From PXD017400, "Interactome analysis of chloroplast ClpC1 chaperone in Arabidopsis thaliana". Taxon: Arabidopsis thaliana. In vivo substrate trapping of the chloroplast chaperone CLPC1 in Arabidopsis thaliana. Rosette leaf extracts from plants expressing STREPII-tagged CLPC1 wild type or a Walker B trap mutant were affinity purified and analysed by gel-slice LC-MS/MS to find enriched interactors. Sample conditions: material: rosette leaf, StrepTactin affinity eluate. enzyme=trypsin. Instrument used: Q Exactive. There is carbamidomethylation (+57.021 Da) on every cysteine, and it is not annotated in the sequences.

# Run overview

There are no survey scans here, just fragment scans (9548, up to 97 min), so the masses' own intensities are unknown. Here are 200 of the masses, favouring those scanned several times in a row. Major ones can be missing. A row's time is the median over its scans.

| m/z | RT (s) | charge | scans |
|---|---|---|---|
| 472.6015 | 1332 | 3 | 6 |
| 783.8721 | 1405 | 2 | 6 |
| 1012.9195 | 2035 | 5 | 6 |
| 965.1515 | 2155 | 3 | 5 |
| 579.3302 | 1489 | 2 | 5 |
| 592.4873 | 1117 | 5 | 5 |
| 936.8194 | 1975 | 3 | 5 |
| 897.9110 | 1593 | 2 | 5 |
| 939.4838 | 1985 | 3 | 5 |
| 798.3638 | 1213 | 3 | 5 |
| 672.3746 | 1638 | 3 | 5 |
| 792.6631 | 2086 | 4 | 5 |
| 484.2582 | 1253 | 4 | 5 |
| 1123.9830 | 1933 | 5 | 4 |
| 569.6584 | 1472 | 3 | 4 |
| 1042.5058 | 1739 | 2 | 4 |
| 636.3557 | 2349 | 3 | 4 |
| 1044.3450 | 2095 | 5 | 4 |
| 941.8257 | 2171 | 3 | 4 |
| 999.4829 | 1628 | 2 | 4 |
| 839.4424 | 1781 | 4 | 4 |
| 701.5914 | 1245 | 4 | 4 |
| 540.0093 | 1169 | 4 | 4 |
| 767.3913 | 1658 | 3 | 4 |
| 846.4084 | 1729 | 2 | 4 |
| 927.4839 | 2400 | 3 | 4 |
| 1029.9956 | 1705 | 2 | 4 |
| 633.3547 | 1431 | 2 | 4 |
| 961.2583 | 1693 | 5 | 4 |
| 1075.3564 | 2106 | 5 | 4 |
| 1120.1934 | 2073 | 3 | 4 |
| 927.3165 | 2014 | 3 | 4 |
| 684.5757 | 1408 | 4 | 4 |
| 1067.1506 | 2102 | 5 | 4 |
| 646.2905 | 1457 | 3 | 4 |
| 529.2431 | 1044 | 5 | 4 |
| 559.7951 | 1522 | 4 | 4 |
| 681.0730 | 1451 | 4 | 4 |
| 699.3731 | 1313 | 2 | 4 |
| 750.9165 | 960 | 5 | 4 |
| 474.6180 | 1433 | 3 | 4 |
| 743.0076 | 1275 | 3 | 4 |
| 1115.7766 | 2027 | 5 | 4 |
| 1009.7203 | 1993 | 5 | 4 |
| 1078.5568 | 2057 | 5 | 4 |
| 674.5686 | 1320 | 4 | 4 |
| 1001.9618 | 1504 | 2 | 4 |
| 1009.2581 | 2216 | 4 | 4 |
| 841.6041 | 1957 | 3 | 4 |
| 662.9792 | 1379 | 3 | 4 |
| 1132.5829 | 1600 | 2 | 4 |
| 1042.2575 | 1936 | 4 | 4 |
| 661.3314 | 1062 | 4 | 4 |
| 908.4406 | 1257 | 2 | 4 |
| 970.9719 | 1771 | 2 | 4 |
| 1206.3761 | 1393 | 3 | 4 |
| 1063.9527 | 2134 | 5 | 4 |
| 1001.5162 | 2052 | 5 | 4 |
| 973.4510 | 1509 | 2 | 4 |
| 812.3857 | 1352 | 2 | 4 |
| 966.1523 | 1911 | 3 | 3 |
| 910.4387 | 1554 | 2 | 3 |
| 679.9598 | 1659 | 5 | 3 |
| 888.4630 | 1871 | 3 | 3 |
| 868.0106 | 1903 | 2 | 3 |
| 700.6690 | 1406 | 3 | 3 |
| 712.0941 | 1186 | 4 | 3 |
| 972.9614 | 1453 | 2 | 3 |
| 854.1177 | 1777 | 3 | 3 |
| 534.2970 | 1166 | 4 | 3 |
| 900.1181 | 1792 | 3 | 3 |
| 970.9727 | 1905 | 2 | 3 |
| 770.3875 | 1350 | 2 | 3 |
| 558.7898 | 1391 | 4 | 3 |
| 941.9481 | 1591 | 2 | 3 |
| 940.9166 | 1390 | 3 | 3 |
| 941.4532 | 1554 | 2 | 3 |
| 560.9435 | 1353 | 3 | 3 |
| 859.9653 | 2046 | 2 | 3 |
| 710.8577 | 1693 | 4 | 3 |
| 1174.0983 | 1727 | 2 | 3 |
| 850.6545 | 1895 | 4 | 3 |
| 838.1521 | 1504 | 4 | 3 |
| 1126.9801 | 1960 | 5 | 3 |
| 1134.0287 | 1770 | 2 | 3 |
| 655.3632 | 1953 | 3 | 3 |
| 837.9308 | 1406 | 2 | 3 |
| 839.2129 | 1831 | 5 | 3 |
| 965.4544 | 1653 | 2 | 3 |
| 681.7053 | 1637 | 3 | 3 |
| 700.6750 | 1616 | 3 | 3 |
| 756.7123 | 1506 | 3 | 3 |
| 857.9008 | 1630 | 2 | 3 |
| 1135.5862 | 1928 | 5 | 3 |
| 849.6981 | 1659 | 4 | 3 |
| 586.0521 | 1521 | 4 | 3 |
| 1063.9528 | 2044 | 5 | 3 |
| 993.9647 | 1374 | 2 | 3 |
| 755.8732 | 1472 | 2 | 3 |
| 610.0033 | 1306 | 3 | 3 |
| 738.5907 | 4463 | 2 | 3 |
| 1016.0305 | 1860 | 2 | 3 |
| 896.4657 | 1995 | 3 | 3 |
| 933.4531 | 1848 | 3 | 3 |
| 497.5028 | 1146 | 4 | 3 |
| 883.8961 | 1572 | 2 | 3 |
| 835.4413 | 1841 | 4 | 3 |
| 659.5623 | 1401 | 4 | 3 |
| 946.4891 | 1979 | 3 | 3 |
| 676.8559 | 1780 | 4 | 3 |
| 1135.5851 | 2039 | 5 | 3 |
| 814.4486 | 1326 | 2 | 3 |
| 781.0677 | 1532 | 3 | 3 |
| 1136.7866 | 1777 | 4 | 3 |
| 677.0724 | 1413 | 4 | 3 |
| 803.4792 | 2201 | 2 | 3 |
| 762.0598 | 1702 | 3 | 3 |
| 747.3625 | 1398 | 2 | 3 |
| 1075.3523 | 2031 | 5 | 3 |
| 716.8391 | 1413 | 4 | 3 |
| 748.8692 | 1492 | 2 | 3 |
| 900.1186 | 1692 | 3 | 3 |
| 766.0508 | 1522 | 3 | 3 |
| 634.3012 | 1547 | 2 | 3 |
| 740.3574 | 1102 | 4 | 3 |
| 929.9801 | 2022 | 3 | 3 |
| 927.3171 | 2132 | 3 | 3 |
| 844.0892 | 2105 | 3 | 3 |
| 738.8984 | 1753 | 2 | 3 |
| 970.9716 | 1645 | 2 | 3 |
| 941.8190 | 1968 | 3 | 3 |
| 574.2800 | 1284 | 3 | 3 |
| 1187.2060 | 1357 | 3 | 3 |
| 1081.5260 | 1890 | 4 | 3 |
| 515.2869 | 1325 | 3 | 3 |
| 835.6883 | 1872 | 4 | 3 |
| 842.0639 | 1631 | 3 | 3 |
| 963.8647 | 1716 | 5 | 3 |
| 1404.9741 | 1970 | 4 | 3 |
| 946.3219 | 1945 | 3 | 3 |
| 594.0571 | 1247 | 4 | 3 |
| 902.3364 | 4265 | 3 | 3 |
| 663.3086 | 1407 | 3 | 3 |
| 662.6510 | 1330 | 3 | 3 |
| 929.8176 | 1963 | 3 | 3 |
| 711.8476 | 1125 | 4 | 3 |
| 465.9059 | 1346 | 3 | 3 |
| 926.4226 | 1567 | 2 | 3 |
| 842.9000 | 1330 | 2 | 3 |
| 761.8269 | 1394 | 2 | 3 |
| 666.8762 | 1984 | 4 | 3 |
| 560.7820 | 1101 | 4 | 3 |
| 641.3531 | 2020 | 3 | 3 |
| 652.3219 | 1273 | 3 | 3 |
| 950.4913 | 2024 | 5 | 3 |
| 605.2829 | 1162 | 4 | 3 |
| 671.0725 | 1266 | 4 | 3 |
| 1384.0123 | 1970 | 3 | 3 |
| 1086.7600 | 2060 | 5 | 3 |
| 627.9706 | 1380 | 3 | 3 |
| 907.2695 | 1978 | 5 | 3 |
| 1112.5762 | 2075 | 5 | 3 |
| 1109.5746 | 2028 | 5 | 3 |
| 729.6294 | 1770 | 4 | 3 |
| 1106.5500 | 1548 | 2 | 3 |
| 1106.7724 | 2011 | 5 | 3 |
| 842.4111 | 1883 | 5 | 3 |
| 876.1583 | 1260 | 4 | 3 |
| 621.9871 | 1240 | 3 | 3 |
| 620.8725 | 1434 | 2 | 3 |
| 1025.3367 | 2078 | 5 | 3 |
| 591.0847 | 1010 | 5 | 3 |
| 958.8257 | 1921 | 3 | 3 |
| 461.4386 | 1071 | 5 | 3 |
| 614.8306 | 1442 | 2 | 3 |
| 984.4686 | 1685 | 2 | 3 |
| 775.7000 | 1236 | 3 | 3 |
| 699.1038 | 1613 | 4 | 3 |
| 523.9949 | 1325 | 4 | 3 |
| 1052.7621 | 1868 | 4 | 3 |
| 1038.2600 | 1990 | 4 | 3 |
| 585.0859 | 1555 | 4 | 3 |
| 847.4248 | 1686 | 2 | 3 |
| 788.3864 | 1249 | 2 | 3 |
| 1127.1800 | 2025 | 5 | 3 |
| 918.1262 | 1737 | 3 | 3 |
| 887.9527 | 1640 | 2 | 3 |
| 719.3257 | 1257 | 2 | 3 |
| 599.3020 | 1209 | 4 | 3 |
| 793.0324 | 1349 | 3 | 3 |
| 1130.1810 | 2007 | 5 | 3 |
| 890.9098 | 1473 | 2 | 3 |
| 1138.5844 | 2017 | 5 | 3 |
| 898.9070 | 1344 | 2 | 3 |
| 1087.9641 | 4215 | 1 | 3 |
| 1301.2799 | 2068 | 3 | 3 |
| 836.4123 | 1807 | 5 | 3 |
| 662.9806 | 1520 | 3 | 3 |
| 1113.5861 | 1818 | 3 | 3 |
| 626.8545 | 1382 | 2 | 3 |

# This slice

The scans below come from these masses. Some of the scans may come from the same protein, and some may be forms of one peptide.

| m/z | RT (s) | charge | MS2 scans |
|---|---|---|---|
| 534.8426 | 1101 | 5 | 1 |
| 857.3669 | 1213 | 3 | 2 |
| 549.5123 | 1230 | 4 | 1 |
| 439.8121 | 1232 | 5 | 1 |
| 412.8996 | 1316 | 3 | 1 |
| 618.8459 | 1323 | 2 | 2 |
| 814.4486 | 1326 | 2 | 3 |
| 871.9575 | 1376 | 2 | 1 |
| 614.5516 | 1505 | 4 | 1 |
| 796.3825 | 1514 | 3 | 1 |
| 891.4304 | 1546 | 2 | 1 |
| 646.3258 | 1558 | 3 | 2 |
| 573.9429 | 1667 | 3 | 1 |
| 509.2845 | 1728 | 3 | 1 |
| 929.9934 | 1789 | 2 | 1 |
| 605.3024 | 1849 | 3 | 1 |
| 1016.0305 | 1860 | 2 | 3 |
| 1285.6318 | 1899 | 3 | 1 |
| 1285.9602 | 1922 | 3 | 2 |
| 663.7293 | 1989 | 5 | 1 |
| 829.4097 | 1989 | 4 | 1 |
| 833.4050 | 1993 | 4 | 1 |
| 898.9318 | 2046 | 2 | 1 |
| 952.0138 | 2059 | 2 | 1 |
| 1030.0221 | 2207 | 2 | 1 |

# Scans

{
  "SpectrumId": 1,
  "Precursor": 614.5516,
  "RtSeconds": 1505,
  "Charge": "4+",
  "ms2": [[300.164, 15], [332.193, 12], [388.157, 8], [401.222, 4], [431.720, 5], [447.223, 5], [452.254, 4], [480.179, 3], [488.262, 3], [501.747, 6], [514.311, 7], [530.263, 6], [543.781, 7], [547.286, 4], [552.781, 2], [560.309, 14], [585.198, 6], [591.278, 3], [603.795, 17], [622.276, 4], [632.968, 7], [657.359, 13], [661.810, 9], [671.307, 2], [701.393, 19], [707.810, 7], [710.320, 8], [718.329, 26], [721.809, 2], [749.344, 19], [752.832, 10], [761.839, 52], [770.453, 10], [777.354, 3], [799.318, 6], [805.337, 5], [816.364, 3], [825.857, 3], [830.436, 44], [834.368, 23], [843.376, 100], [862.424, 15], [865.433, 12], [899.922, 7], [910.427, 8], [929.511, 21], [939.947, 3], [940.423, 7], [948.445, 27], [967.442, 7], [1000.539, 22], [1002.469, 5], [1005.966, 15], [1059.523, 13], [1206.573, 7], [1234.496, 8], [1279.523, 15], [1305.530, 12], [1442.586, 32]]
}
Peak annotations: 452.25 (y4) | 865.43 (y7 +FHE) | 501.75 (y8++ +H) | 1059.52 (y9 +G) | 530.26 (y9++) | 1206.57 (y10 +F) | 603.80 (y10++) | 718.33 (y12++ +ND) | 761.84 (y13++ +S) | 843.38 (y14++ +Y) | 899.92 (y15++ +I) | 948.45 (y16++ +P) | 1005.97 (y17++ +D) | 332.19 (b3 +LFA) | 560.31 (b5 +ID) | 657.36 (b6 +P) | 770.45 (b7 +I) | 1002.47 (b17++) | 752.83 (y13-H2O++) | 834.37 (y14-H2O++) | 939.95 (y16-NH3++) | 447.22 (internal FAID)
Suggested sequence: LFAIDPIYSNDFGHFHEAHPK
Estimated probability: 99%
Protein: Vicilin-like seed storage protein At3g22640 (PAP85, Q9LUJ7)

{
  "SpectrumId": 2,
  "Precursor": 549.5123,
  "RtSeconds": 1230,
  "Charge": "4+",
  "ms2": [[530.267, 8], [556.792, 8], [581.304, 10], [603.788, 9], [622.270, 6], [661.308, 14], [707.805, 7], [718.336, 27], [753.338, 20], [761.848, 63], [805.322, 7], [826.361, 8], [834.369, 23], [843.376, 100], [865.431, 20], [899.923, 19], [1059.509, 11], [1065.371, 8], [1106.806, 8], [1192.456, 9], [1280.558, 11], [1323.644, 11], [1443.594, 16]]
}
Compared with scan 1, this peptide measures about 260.16 Da lighter. Shared peaks include scan 1's y7, y9, y9++, y10++, y12++, y13++, y14++ and y15++.
Peak annotations: 581.30 (y5) | 865.43 (y7 +FH) | 1059.51 (y9 +GH) | 530.27 (y9++) | 603.79 (y10++ +F) | 661.31 (y11++ +D) | 718.34 (y12++ +N) | 761.85 (y13++ +S) | 843.38 (y14++ +Y) | 899.92 (y15++ +I) | 753.34 (y13-NH3++) | 834.37 (y14-H2O++)
Suggested sequence: AIDPIYSNDFGHFHEAHPK
Estimated probability: 99%
Protein: Vicilin-like seed storage protein At3g22640 (PAP85, Q9LUJ7)

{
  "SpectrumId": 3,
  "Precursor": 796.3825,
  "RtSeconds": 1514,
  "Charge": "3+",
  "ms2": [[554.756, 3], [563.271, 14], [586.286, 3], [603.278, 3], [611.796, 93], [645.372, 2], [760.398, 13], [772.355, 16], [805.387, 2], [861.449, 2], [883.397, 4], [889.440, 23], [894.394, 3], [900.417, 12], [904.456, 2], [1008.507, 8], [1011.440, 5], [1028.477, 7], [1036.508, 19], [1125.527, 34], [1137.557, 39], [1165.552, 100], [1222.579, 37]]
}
Peak annotations: 772.36 (y7) | 900.42 (y8 +Q) | 1028.48 (y9 +Q) | 1125.53 (y10 +P) | 563.27 (y10++) | 1222.58 (y11 +P) | 611.80 (y11++) | 645.37 (b5) | 760.40 (b6 +D) | 889.44 (b7 +E) | 1036.51 (b8 +F) | 1165.55 (b9 +E) | 883.40 (y8-NH3) | 1011.44 (y9-NH3) | 554.76 (y10-NH3++) | 603.28 (y11-NH3++) | 861.45 (a7) | 1137.56 (a9)
Suggested sequence: FRVEIDEFEPPQQGEQEGPR
Estimated probability: 99%
Protein: Vicilin-like seed storage protein At3g22640 (PAP85, Q9LUJ7)

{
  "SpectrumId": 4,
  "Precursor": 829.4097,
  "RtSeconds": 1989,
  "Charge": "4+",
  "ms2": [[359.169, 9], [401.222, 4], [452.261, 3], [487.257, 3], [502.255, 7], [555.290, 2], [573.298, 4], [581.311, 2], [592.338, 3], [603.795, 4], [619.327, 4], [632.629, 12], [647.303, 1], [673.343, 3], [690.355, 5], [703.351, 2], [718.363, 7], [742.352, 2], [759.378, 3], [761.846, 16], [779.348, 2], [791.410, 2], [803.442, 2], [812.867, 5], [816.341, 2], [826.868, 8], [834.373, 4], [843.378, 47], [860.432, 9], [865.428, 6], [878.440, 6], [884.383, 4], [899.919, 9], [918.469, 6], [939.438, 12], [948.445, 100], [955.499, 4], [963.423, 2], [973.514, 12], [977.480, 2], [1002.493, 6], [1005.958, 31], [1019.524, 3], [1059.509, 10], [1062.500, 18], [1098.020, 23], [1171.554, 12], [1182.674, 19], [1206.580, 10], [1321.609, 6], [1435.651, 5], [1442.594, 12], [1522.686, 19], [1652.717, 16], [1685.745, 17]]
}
Against scan 1, this peptide measures about 859.43 Da heavier. Recurring here: scan 1's y9, y10, y10++, y13++, y14++, y15++, y16++ and y17++.
Peak annotations: 452.26 (y4) | 581.31 (y5 +E) | 718.36 (y6 +H) | 865.43 (y7 +F) | 1002.49 (y8 +H) | 1059.51 (y9 +G) | 1206.58 (y10 +F) | 603.80 (y10++) | 1321.61 (y11 +D) | 1435.65 (y12 +N) | 1522.69 (y13 +S) | 761.85 (y13++) | 1685.75 (y14 +Y) | 843.38 (y14++) | 899.92 (y15++ +I) | 948.45 (y16++ +P) | 632.63 (y16+++) | 1005.96 (y17++ +D) | 1062.50 (y18++ +I) | 1098.02 (y19++ +A) | 1171.55 (y20++ +F) | 401.22 (b3 +TLW) | 860.43 (b7) | 973.51 (b8 +L) | 834.37 (y14-H2O++) | 939.44 (y16-H2O++) | 955.50 (b8-H2O) | 359.17 (internal PFN) | 619.33 (internal PFNLF)
Suggested sequence: TLWTPFNLFAIDPIYSNDFGHFHEAHPK
Estimated probability: 99%
Protein: Vicilin-like seed storage protein At3g22640 (PAP85, Q9LUJ7)

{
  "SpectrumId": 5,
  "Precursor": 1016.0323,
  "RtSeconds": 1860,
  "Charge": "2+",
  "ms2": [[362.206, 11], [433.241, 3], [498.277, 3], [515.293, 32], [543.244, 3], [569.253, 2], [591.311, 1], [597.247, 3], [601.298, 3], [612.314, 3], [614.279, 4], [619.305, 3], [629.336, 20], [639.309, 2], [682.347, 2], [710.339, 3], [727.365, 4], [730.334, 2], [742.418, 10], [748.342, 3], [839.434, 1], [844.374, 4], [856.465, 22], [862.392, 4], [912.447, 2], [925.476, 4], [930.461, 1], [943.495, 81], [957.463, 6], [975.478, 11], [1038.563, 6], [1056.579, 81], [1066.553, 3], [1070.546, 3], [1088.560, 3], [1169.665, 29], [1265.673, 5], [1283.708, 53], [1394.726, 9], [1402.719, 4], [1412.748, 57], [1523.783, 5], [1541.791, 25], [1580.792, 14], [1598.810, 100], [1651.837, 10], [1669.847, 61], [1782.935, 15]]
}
Peak annotations: 515.29 (y5) | 629.34 (y6 +N) | 742.42 (y7 +L) | 856.47 (y8 +N) | 943.50 (y9 +S) | 1056.58 (y10 +L) | 1169.67 (y11 +L) | 1283.71 (y12 +N) | 1412.75 (y13 +E) | 1541.79 (y14 +E) | 1598.81 (y15 +G) | 1669.85 (y16 +A) | 1782.94 (y17 +L) | 362.21 (b3 +TFL) | 433.24 (b4 +A) | 619.31 (b6 +GE) | 862.39 (b8 +EN) | 975.48 (b9 +L) | 1088.56 (b10 +L) | 1402.72 (b13 +SNL) | 612.31 (y6-NH3) | 839.43 (y8-NH3) | 925.48 (y9-H2O) | 1038.56 (y10-H2O) | 1394.73 (y13-H2O) | 1523.78 (y14-H2O) | 1580.79 (y15-H2O) | 1651.84 (y16-H2O) | 601.30 (b6-H2O) | 730.33 (b7-H2O) | 957.46 (b9-H2O) | 1070.55 (b10-H2O) | 591.31 (a6)
Suggested sequence: TFLAGEENLLSNLNPAATR
Estimated probability: 99%
Protein: Vicilin-like seed storage protein At3g22640 (PAP85, Q9LUJ7)

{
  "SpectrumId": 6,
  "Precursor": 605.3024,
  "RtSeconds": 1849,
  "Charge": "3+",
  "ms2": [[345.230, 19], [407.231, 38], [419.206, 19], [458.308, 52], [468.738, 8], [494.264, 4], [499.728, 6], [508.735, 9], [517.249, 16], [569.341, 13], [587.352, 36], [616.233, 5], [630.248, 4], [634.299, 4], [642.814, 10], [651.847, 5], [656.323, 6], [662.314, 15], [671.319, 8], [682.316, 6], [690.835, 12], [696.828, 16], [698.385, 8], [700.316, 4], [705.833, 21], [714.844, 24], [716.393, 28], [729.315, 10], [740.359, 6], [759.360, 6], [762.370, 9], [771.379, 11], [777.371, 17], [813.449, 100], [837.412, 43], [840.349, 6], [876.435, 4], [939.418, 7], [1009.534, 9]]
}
Peak annotations: 345.23 (y3 +LGR) | 458.31 (y4 +L) | 587.35 (y5 +E) | 740.36 (y6 +E[Cation:Al]) | 837.41 (y7 +P) | 419.21 (y7++) | 468.74 (y8++ +V) | 642.81 (y11++ +SFN) | 569.34 (y5-H2O) | 517.25 (y9-NH3++) | 634.30 (y11-NH3++)
Suggested sequence: EVLSTSFNVPEELLGR with an aluminium ion in place of three protons (+23.958 Da) (unlocalised)
Estimated probability: 40%
Alternatives: anything else 60%
Protein: Vicilin-like seed storage protein At3g22640 (PAP85, Q9LUJ7), if the peptide is right

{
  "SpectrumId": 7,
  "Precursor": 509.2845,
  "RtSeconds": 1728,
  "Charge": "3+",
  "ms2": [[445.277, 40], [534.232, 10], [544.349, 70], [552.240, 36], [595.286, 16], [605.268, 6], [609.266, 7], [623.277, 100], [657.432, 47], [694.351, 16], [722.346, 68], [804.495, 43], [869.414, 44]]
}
Peak annotations: 445.28 (y4) | 544.35 (y5 +V) | 657.43 (y6 +I) | 804.50 (y7 +F) | 552.24 (b5) | 623.28 (b6 +A) | 722.35 (b7 +V) | 869.41 (b8 +F) | 534.23 (b5-H2O) | 605.27 (b6-H2O) | 595.29 (a6) | 694.35 (a7)
Suggested sequence: HLDADAVFIVLQGK
Estimated probability: 90%
Protein: Vicilin-like seed storage protein At3g22640 (PAP85, Q9LUJ7)

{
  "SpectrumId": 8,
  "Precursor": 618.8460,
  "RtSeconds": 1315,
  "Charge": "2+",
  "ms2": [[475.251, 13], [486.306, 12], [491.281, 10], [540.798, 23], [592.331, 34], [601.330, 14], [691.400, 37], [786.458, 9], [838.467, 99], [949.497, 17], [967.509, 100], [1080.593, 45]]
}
Peak annotations: 491.28 (y4) | 592.33 (y5 +T) | 691.40 (y6 +V) | 838.47 (y7 +F) | 967.51 (y8 +E) | 1080.59 (y9 +I) | 540.80 (y9++) | 949.50 (y8-H2O) | 475.25 (y8-H2O++)
Suggested sequence: GVIEFVTDKTK
Estimated probability: 99%
Protein: Vicilin-like seed storage protein At3g22640 (PAP85, Q9LUJ7)

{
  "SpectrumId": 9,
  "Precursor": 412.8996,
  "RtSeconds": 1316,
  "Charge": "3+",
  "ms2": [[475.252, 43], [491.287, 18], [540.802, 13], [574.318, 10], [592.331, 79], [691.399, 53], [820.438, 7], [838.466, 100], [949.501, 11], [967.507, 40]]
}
The same neutral mass as scan 8, in a different charge state and at about the same time. Recurring here: that scan's y4, y5, y6, y7, y8 and y9++.
Peak annotations: 491.29 (y4) | 592.33 (y5 +T) | 691.40 (y6 +V) | 838.47 (y7 +F) | 967.51 (y8 +E) | 540.80 (y9++ +I) | 574.32 (y5-H2O) | 949.50 (y8-H2O) | 475.25 (y8-H2O++)
Suggested sequence: GVIEFVTDKTK
Estimated probability: 99%
Protein: Vicilin-like seed storage protein At3g22640 (PAP85, Q9LUJ7)

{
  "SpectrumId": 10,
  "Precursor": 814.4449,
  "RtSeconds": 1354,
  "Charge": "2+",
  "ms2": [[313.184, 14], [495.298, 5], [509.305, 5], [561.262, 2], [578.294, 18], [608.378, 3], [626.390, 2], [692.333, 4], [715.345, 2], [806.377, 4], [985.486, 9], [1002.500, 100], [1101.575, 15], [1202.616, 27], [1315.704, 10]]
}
Peak annotations: 578.29 (y5) | 692.33 (y6 +N) | 806.38 (y7 +N) | 1002.50 (y9 +PV) | 1101.58 (y10 +V) | 1202.62 (y11 +T) | 1315.70 (y12 +I) | 313.18 (b3 +LAQ) | 626.39 (b6 +ITV) | 561.26 (y5-NH3) | 985.49 (y9-NH3) | 509.31 (b5-H2O) | 608.38 (b6-H2O)
Suggested sequence: LAQITVPVNNPGNYK
Estimated probability: 99%
Protein: Vicilin-like seed storage protein At3g22640 (PAP85, Q9LUJ7)

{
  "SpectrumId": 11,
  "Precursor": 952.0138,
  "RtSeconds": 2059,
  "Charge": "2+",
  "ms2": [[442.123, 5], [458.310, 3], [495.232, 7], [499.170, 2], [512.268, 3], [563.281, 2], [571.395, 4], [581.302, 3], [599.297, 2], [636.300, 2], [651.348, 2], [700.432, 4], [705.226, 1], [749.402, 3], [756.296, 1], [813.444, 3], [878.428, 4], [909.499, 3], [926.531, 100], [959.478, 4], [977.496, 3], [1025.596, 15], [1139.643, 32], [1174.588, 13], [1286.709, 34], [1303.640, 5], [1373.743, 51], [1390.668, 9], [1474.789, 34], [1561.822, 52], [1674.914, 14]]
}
Peak annotations: 458.31 (y4) | 571.40 (y5 +L) | 700.43 (y6 +E) | 926.53 (y8 +PE) | 1025.60 (y9 +V) | 1139.64 (y10 +N) | 1286.71 (y11 +F) | 1373.74 (y12 +S) | 1474.79 (y13 +T) | 1561.82 (y14 +S) | 1674.91 (y15 +L) | 878.43 (b8) | 977.50 (b9 +V) | 909.50 (y8-NH3) | 512.27 (b5-H2O) | 599.30 (b6-H2O) | 959.48 (b9-H2O)
Suggested sequence: EVLSTSFNVPEELLGRL
Estimated probability: 99%
Protein: Vicilin-like seed storage protein At3g22640 (PAP85, Q9LUJ7)

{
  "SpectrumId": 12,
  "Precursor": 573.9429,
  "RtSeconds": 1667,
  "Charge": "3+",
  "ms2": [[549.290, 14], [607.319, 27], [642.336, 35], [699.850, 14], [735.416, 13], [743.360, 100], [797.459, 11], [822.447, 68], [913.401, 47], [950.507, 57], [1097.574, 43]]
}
Peak annotations: 607.32 (y5) | 735.42 (y6 +K) | 822.45 (y7 +S) | 950.51 (y8 +Q) | 1097.57 (y9 +F) | 549.29 (y9++) | 642.34 (y10++ +W) | 699.85 (y11++ +D) | 743.36 (y12++ +S)
Suggested sequence: SFSDWFQSKEGFVR
Estimated probability: 99%
Protein: Vicilin-like seed storage protein At3g22640 (PAP85, Q9LUJ7)

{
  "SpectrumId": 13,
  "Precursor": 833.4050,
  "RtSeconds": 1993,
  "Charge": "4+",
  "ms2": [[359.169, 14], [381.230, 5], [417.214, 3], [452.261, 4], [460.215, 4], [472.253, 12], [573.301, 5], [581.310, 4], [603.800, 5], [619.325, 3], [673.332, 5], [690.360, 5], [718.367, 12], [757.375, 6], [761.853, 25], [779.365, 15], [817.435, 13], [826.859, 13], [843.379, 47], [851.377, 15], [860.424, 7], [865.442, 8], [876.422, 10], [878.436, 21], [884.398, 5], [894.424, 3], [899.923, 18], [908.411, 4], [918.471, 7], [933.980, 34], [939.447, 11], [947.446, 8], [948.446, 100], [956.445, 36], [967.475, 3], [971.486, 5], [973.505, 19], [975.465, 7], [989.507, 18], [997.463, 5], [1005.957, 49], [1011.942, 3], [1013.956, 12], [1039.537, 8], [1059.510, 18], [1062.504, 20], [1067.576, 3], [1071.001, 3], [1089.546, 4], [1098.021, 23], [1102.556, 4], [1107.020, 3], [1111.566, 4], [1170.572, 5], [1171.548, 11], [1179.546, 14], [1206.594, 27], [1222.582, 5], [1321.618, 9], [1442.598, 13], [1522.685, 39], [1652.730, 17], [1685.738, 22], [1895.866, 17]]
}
Against scan 4, this peptide measures about 15.98 Da heavier. Shared peaks include scan 4's y14, y14++, y15++, y16++, y17++, y18++, y19++ and y20++. Shifted by that mass: that scan's b3 to 417.21, b7 to 876.42, b8 to 989.51.
Peak annotations: 381.23 (y3 +HPK) | 452.26 (y4 +A) | 581.31 (y5 +E) | 718.37 (y6 +H) | 865.44 (y7 +F) | 1059.51 (y9 +GH) | 1206.59 (y10 +F) | 603.80 (y10++) | 1321.62 (y11 +D) | 1522.69 (y13 +SN) | 761.85 (y13++) | 1685.74 (y14 +Y) | 843.38 (y14++) | 899.92 (y15++ +I) | 1895.87 (y16 +P) | 948.45 (y16++) | 1005.96 (y17++ +D) | 1062.50 (y18++ +I) | 1098.02 (y19++ +A) | 1171.55 (y20++ +F) | 417.21 (b3 +TLW[Oxidation]) | 876.42 (b7) | 989.51 (b8 +L) | 939.45 (y16-H2O++) | 997.46 (y17-NH3++) | 971.49 (b8-H2O) | 359.17 (internal PFN) | 472.25 (internal PFNL) | 619.33 (internal PFNLF) | 690.36 (internal PFNLFA)
Suggested sequence: TLW[Oxidation]TPFNLFAIDPIYSNDFGHFHEAHPK
Estimated probability: 70%
Alternatives: anything else 30%
Protein: Vicilin-like seed storage protein At3g22640 (PAP85, Q9LUJ7), if the peptide is right

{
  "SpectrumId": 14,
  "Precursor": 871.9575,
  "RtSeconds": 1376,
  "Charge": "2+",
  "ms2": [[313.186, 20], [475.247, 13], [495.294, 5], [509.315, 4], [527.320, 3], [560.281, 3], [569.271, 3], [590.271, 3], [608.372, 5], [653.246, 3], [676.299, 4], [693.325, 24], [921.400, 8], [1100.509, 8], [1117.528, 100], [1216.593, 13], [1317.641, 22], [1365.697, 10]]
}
Against scan 10, the neutral mass is about 115.03 Da heavier. Shared peaks include scan 10's b3. Shifted by that mass: scan 10's y5 to 693.33 (y6 here), y7 to 921.40 (y8 here), y9 to 1117.53 (y10 here), y10 to 1216.59 (y11 here), y11 to 1317.64 (y12 here).
Peak annotations: 693.33 (y6) | 921.40 (y8 +NN) | 1117.53 (y10 +PV) | 1216.59 (y11 +V) | 1317.64 (y12 +T) | 313.19 (b3 +LAQ) | 527.32 (b5 +IT) | 676.30 (y6-NH3) | 1100.51 (y10-NH3) | 509.32 (b5-H2O) | 608.37 (b6-H2O) | 560.28 (internal PGNYK)
Suggested sequence: LAQITVPVNNPGNYKD
Estimated probability: 90%
Protein: Vicilin-like seed storage protein At3g22640 (PAP85, Q9LUJ7)

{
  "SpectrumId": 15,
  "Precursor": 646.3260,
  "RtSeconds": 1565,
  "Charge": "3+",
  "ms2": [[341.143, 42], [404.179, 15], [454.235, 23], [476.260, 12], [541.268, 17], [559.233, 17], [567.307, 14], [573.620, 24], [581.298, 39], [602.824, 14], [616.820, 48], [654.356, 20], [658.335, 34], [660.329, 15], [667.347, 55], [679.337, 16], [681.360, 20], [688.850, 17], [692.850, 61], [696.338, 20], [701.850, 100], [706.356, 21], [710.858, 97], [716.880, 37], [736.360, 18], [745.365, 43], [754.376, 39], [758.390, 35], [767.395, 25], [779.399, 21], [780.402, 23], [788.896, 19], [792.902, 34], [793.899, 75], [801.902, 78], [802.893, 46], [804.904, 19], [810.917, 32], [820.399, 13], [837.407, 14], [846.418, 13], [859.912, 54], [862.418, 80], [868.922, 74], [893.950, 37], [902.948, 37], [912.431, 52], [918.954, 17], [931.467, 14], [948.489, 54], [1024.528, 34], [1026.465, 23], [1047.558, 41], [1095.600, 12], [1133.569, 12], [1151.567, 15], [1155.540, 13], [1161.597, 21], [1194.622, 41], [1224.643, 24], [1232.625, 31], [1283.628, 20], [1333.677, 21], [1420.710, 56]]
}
Peak annotations: 404.18 (y4) | 1026.47 (y10) | 1155.54 (y11 +E) | 1283.63 (y12 +K) | 820.40 (y15++ +DQI) | 868.92 (y16++ +P) | 912.43 (y17++ +S) | 541.27 (b5) | 654.36 (b6 +I) | 1095.60 (b10) | 1224.64 (b11 +E) | 681.36 (b12++ +H) | 716.88 (b13++ +A) | 767.40 (b14++ +T) | 810.92 (b15++ +S) | 902.95 (b17++ +PS) | 559.23 (y6-NH3) | 754.38 (y14-NH3++) | 859.91 (y16-H2O++) | 758.39 (b14-H2O++) | 801.90 (b15-H2O++) | 893.95 (b17-H2O++) | 341.14 (internal PDQ)
Suggested sequence: ISPDQIKELAEHATSPSN
Estimated probability: 99%
Protein: Vicilin-like seed storage protein At3g22640 (PAP85, Q9LUJ7)

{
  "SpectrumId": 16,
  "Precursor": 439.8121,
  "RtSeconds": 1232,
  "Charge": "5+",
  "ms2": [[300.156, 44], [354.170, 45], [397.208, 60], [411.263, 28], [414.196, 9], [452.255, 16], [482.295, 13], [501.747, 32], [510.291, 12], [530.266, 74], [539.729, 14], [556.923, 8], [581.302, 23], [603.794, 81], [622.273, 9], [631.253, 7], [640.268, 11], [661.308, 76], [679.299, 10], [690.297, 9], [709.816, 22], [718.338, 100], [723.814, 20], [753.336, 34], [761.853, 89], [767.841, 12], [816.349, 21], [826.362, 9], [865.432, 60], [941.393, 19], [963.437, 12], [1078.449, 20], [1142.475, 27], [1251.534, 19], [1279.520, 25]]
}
The same neutral mass as scan 2, in a different charge state and at about the same time. Shared peaks include scan 2's y5, y7, y9++, y10++, y11++, y12++ and y13++.
Peak annotations: 452.26 (y4) | 581.30 (y5 +E) | 865.43 (y7 +FH) | 501.75 (y8++ +H) | 530.27 (y9++ +G) | 603.79 (y10++ +F) | 661.31 (y11++ +D) | 718.34 (y12++ +N) | 761.85 (y13++ +S) | 300.16 (b3 +AID) | 397.21 (b4 +P) | 510.29 (b5 +I) | 709.82 (y12-NH3++) | 753.34 (y13-NH3++) | 482.30 (a5)
Suggested sequence: AIDPIYSNDFGHFHEAHPK
Estimated probability: 99%
Protein: Vicilin-like seed storage protein At3g22640 (PAP85, Q9LUJ7)

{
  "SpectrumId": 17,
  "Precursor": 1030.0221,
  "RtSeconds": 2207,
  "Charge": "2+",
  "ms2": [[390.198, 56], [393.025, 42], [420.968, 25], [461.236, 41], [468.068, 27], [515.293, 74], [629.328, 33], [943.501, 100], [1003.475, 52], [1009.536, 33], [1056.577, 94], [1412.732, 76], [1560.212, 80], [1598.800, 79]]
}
Peak annotations: 515.29 (y5) | 629.33 (y6 +N) | 943.50 (y9 +SNL) | 1056.58 (y10 +L) | 1412.73 (y13 +ENL) | 1598.80 (y15 +GE) | 390.20 (b3 +[Formyl]-TFL) | 461.24 (b4 +A) | 1003.48 (b9)
Suggested sequence: [Formyl]-TFLAGEENLLSNLNPAATR
Estimated probability: 40%
Alternatives: anything else 60%
Protein: Vicilin-like seed storage protein At3g22640 (PAP85, Q9LUJ7), if the peptide is right

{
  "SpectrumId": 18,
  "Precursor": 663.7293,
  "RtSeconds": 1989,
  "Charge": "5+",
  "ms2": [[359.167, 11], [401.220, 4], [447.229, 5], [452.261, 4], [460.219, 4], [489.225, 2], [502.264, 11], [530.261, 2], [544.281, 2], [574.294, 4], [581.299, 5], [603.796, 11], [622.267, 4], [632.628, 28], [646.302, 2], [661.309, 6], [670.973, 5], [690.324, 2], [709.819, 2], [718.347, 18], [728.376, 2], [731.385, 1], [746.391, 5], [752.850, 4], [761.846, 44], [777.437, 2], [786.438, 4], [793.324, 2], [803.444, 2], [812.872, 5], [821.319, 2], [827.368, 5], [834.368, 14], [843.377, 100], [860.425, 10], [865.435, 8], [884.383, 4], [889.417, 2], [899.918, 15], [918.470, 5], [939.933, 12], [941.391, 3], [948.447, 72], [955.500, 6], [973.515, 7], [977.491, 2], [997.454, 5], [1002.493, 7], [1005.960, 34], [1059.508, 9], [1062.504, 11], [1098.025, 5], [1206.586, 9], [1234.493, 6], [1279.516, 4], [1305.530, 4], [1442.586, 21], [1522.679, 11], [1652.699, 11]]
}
The same neutral mass as scan 4, at another charge and at about the same time. Shared peaks include that scan's y13++, y14++, y15++, y16++, y16+++, y17++, y18++ and y19++.
Peak annotations: 452.26 (y4) | 581.30 (y5 +E) | 865.44 (y7 +FH) | 1002.49 (y8 +H) | 1059.51 (y9 +G) | 530.26 (y9++) | 1206.59 (y10 +F) | 603.80 (y10++) | 661.31 (y11++ +D) | 1522.68 (y13 +SN) | 761.85 (y13++) | 843.38 (y14++ +Y) | 899.92 (y15++ +I) | 948.45 (y16++ +P) | 632.63 (y16+++) | 1005.96 (y17++ +D) | 670.97 (y17+++) | 1062.50 (y18++ +I) | 1098.03 (y19++ +A) | 401.22 (b3 +TLW) | 502.26 (b4 +T) | 746.39 (b6 +PF) | 860.43 (b7 +N) | 973.52 (b8 +L) | 709.82 (y12-NH3++) | 752.85 (y13-H2O++) | 834.37 (y14-H2O++) | 939.93 (y16-NH3++) | 997.45 (y17-NH3++) | 728.38 (b6-H2O) | 955.50 (b8-H2O) | 460.22 (internal TPFN) | 489.23 (internal FGHF)
Suggested sequence: TLWTPFNLFAIDPIYSNDFGHFHEAHPK
Estimated probability: 99%
Protein: Vicilin-like seed storage protein At3g22640 (PAP85, Q9LUJ7)

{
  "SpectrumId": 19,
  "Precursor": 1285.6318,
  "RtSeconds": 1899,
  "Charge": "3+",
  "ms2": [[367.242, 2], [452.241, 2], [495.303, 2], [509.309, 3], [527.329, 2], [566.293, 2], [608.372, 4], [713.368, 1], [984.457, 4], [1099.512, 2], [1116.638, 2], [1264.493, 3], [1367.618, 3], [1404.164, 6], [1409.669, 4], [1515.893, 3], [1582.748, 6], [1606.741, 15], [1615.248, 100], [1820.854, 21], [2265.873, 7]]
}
Peak annotations: 566.29 (y5) | 713.37 (y6 +F) | 1820.85 (y16) | 984.46 (y17++ +F) | 1615.25 (y28++) | 527.33 (b5) | 1606.74 (y28-NH3++) | 509.31 (b5-H2O) | 608.37 (b6-H2O)
Suggested sequence: LAQITVPVNNPGNYKDYFPAASQFQQSYFNGFTK
Estimated probability: 60%
Alternatives: anything else 40%
Protein: Vicilin-like seed storage protein At3g22640 (PAP85, Q9LUJ7), if the peptide is right

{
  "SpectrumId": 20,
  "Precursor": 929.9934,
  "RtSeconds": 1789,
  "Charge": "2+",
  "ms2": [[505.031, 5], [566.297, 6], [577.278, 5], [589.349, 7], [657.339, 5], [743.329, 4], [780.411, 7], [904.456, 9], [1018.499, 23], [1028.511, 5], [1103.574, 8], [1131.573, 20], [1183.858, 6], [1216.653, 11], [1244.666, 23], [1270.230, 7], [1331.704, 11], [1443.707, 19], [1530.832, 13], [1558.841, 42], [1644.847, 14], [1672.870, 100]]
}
Peak annotations: 589.35 (b5) | 904.46 (b8 +GEE) | 1018.50 (b9 +N) | 1131.57 (b10 +L) | 566.30 (b10++) | 1244.67 (b11 +L) | 1331.70 (b12 +S) | 1558.84 (b14 +NL) | 1672.87 (b15 +N) | 1530.83 (a14)
Suggested sequence: RTFLAGEENLLSNLNPA
Estimated probability: 90%
Protein: Vicilin-like seed storage protein At3g22640 (PAP85, Q9LUJ7)

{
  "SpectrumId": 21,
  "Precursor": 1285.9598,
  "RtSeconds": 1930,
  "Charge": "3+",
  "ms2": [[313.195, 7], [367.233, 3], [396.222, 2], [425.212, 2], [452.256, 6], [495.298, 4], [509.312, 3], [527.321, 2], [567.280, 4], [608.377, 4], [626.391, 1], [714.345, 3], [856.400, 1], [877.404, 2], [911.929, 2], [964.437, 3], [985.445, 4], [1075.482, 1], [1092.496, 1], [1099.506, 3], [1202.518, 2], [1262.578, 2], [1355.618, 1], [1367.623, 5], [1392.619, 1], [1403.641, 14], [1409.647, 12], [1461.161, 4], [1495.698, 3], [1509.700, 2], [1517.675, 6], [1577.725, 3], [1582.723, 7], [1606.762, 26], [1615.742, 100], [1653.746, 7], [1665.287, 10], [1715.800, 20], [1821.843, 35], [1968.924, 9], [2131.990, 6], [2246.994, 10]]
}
Peak annotations: 452.26 (y4) | 567.28 (y5 +N[Deamidated]) | 714.35 (y6 +F) | 877.40 (y7 +Y) | 964.44 (y8 +S) | 1092.50 (y9 +Q) | 1367.62 (y11 +FQ) | 1495.70 (y12 +Q) | 1582.72 (y13 +S) | 1653.75 (y14 +A) | 1821.84 (y16 +PA) | 1968.92 (y17 +F) | 2131.99 (y18 +Y) | 2246.99 (y19 +D) | 1403.64 (y24++) | 1517.68 (y26++ +NN) | 1615.74 (y28++ +PV) | 1665.29 (y29++ +V) | 1715.80 (y30++ +T) | 527.32 (b5) | 626.39 (b6 +V) | 1075.48 (y9-NH3) | 1606.76 (y28-H2O++) | 509.31 (b5-H2O) | 608.38 (b6-H2O) | 425.21 (internal PVNN)
Suggested sequence: LAQITVPVNNPGNYKDYFPAASQFQQSYFN[Deamidated]GFTK
Estimated probability: 98%
Protein: Vicilin-like seed storage protein At3g22640 (PAP85, Q9LUJ7)

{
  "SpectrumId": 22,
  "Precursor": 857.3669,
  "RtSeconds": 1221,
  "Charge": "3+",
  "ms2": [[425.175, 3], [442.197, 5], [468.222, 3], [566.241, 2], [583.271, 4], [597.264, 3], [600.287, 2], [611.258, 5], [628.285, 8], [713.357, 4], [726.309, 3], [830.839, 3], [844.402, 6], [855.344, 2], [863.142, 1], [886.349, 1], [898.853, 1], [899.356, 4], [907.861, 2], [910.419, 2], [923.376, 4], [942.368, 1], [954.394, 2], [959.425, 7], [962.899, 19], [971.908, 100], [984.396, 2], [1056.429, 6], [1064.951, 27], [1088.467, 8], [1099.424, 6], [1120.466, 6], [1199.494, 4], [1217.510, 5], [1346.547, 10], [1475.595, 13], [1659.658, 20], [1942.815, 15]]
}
Peak annotations: 713.36 (y6) | 844.40 (y7 +M) | 959.43 (y8 +D) | 1088.47 (y9 +E) | 1217.51 (y10 +E) | 1346.55 (y11 +E) | 1475.60 (y12 +E) | 830.84 (y14++ +GQ) | 923.38 (y16++ +GQ) | 1942.82 (y17 +P) | 971.91 (y17++) | 1064.95 (y18++ +W) | 442.20 (b4) | 628.29 (b5 +W) | 910.42 (b8 +PGQ) | 1199.49 (y10-H2O) | 886.35 (y15-NH3++) | 962.90 (y17-H2O++) | 1056.43 (y18-NH3++) | 1120.47 (y19-NH3++) | 425.18 (b4-NH3) | 611.26 (b5-NH3) | 600.29 (a5) | 468.22 (internal PGQGQ) | 597.26 (internal PGQGQE)
Suggested sequence: GQQQWPGQGQEEEEDMSENVHK
Estimated probability: 99%
Protein: Vicilin-like seed storage protein At3g22640 (PAP85, Q9LUJ7)

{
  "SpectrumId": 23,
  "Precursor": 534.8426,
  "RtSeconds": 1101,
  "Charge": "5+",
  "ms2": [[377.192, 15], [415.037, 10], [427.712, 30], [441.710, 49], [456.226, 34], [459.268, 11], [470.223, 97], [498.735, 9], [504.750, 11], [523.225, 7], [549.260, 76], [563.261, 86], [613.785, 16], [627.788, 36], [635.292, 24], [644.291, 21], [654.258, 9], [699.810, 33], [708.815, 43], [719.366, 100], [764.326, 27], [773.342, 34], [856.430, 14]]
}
Peak annotations: 719.37 (y5) | 856.43 (y6 +H) | 644.29 (y10++) | 708.82 (y11++ +E) | 773.34 (y12++ +E) | 377.19 (b8++) | 441.71 (b9++ +E) | 470.22 (b10++ +G) | 563.26 (b11++ +W) | 627.79 (b12++ +E) | 635.29 (y10-H2O++) | 699.81 (y11-H2O++) | 764.33 (y12-H2O++)
Suggested sequence: [Formyl]-RRPGGGSGEGWEEESTNHPYHFR
Estimated probability: 30%
Alternatives: anything else 70%
Protein: Vicilin-like seed storage protein At3g22640 (PAP85, Q9LUJ7), if the peptide is right

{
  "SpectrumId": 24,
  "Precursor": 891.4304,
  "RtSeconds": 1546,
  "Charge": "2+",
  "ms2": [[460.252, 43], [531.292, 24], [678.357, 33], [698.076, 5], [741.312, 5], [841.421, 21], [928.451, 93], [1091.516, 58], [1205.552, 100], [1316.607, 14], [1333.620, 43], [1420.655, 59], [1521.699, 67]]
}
Peak annotations: 460.25 (y4) | 531.29 (y5 +A) | 678.36 (y6 +F) | 841.42 (y7 +Y) | 928.45 (y8 +S) | 1091.52 (y9 +Y) | 1205.55 (y10 +N) | 1333.62 (y11 +Q) | 1420.66 (y12 +S) | 1521.70 (y13 +T)
Suggested sequence: LFTSQNYSYFAPTSR
Estimated probability: 99%
Protein: Vicilin-like seed storage protein At3g22640 (PAP85, Q9LUJ7)

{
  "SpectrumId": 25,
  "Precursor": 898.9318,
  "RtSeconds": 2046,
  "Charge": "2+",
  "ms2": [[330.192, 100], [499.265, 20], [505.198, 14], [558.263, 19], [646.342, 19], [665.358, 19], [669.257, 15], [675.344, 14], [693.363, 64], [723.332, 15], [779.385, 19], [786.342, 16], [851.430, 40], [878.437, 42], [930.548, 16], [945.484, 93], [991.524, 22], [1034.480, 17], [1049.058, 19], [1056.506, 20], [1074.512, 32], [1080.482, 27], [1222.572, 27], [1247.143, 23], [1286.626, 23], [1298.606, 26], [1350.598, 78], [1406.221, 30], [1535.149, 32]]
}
Peak annotations: 499.27 (y4) | 646.34 (y5 +F) | 945.48 (y8 +PTT) | 1074.51 (y9 +E) | 1350.60 (y11 +EM[Oxidation]) | 723.33 (b6) | 1298.61 (b11) | 1056.51 (y9-H2O) | 505.20 (internal VEM[Oxidation]E) | 693.36 (internal PTTFFV)
Suggested sequence: FSLVEM[Oxidation]EPTTFFVPH
Estimated probability: 85%
Alternatives: anything else 15%
Protein: Vicilin-like seed storage protein At3g22640 (PAP85, Q9LUJ7)

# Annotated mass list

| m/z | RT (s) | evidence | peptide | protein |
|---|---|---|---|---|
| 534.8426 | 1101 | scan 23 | [Formyl]-RRPGGGSGEGWEEESTNHPYHFR (only a guess) | PAP85, if the peptide is right |
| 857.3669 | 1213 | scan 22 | GQQQWPGQGQEEEEDMSENVHK | PAP85 |
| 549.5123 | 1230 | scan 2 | AIDPIYSNDFGHFHEAHPK | PAP85 |
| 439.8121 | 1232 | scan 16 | AIDPIYSNDFGHFHEAHPK | PAP85 |
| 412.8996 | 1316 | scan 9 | GVIEFVTDKTK | PAP85 |
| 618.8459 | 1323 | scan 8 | GVIEFVTDKTK | PAP85 |
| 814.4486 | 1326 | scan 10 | LAQITVPVNNPGNYK | PAP85 |
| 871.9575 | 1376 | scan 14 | LAQITVPVNNPGNYKD | PAP85 |
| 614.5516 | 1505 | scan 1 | LFAIDPIYSNDFGHFHEAHPK | PAP85 |
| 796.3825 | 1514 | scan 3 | FRVEIDEFEPPQQGEQEGPR | PAP85 |
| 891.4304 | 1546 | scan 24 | LFTSQNYSYFAPTSR | PAP85 |
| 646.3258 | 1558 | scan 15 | ISPDQIKELAEHATSPSN | PAP85 |
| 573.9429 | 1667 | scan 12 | SFSDWFQSKEGFVR | PAP85 |
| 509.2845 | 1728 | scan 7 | HLDADAVFIVLQGK | PAP85 |
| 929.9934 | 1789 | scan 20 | RTFLAGEENLLSNLNPA | PAP85 |
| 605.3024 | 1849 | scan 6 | EVLSTSFNVPEELLGR, carrying an aluminium ion in place of three protons (+23.958 Da) at an undetermined site (only a guess) | PAP85, if the peptide is right |
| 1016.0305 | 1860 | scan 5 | TFLAGEENLLSNLNPAATR | PAP85 |
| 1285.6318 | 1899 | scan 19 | LAQITVPVNNPGNYKDYFPAASQFQQSYFNGFTK (uncertain) | PAP85, if the peptide is right |
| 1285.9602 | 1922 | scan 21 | LAQITVPVNNPGNYKDYFPAASQFQQSYFN[Deamidated]GFTK | PAP85 |
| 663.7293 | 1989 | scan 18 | TLWTPFNLFAIDPIYSNDFGHFHEAHPK | PAP85 |
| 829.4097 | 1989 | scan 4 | TLWTPFNLFAIDPIYSNDFGHFHEAHPK | PAP85 |
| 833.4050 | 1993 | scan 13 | TLW[Oxidation]TPFNLFAIDPIYSNDFGHFHEAHPK (uncertain) | PAP85, if the peptide is right |
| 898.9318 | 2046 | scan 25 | FSLVEM[Oxidation]EPTTFFVPH | PAP85 |
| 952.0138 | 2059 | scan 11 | EVLSTSFNVPEELLGRL | PAP85 |
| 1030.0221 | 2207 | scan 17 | [Formyl]-TFLAGEENLLSNLNPAATR (only a guess) | PAP85, if the peptide is right |

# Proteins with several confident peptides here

- Scans 1, 2, 3, 4, 5, 7, 8, 9, 10, 11, 12, 14, 15, 16, 18, 20, 21, 22, 24 and 25: 17 peptides of Vicilin-like seed storage protein At3g22640 (PAP85, Q9LUJ7). These scans cover residues 25-44, 70-83, 104-143, 175-225, 240-257, 273-300, 355-376, 418-437 and 450-464 of its 486 residues. Scans 6, 13, 17, 19 and 23 may belong here too.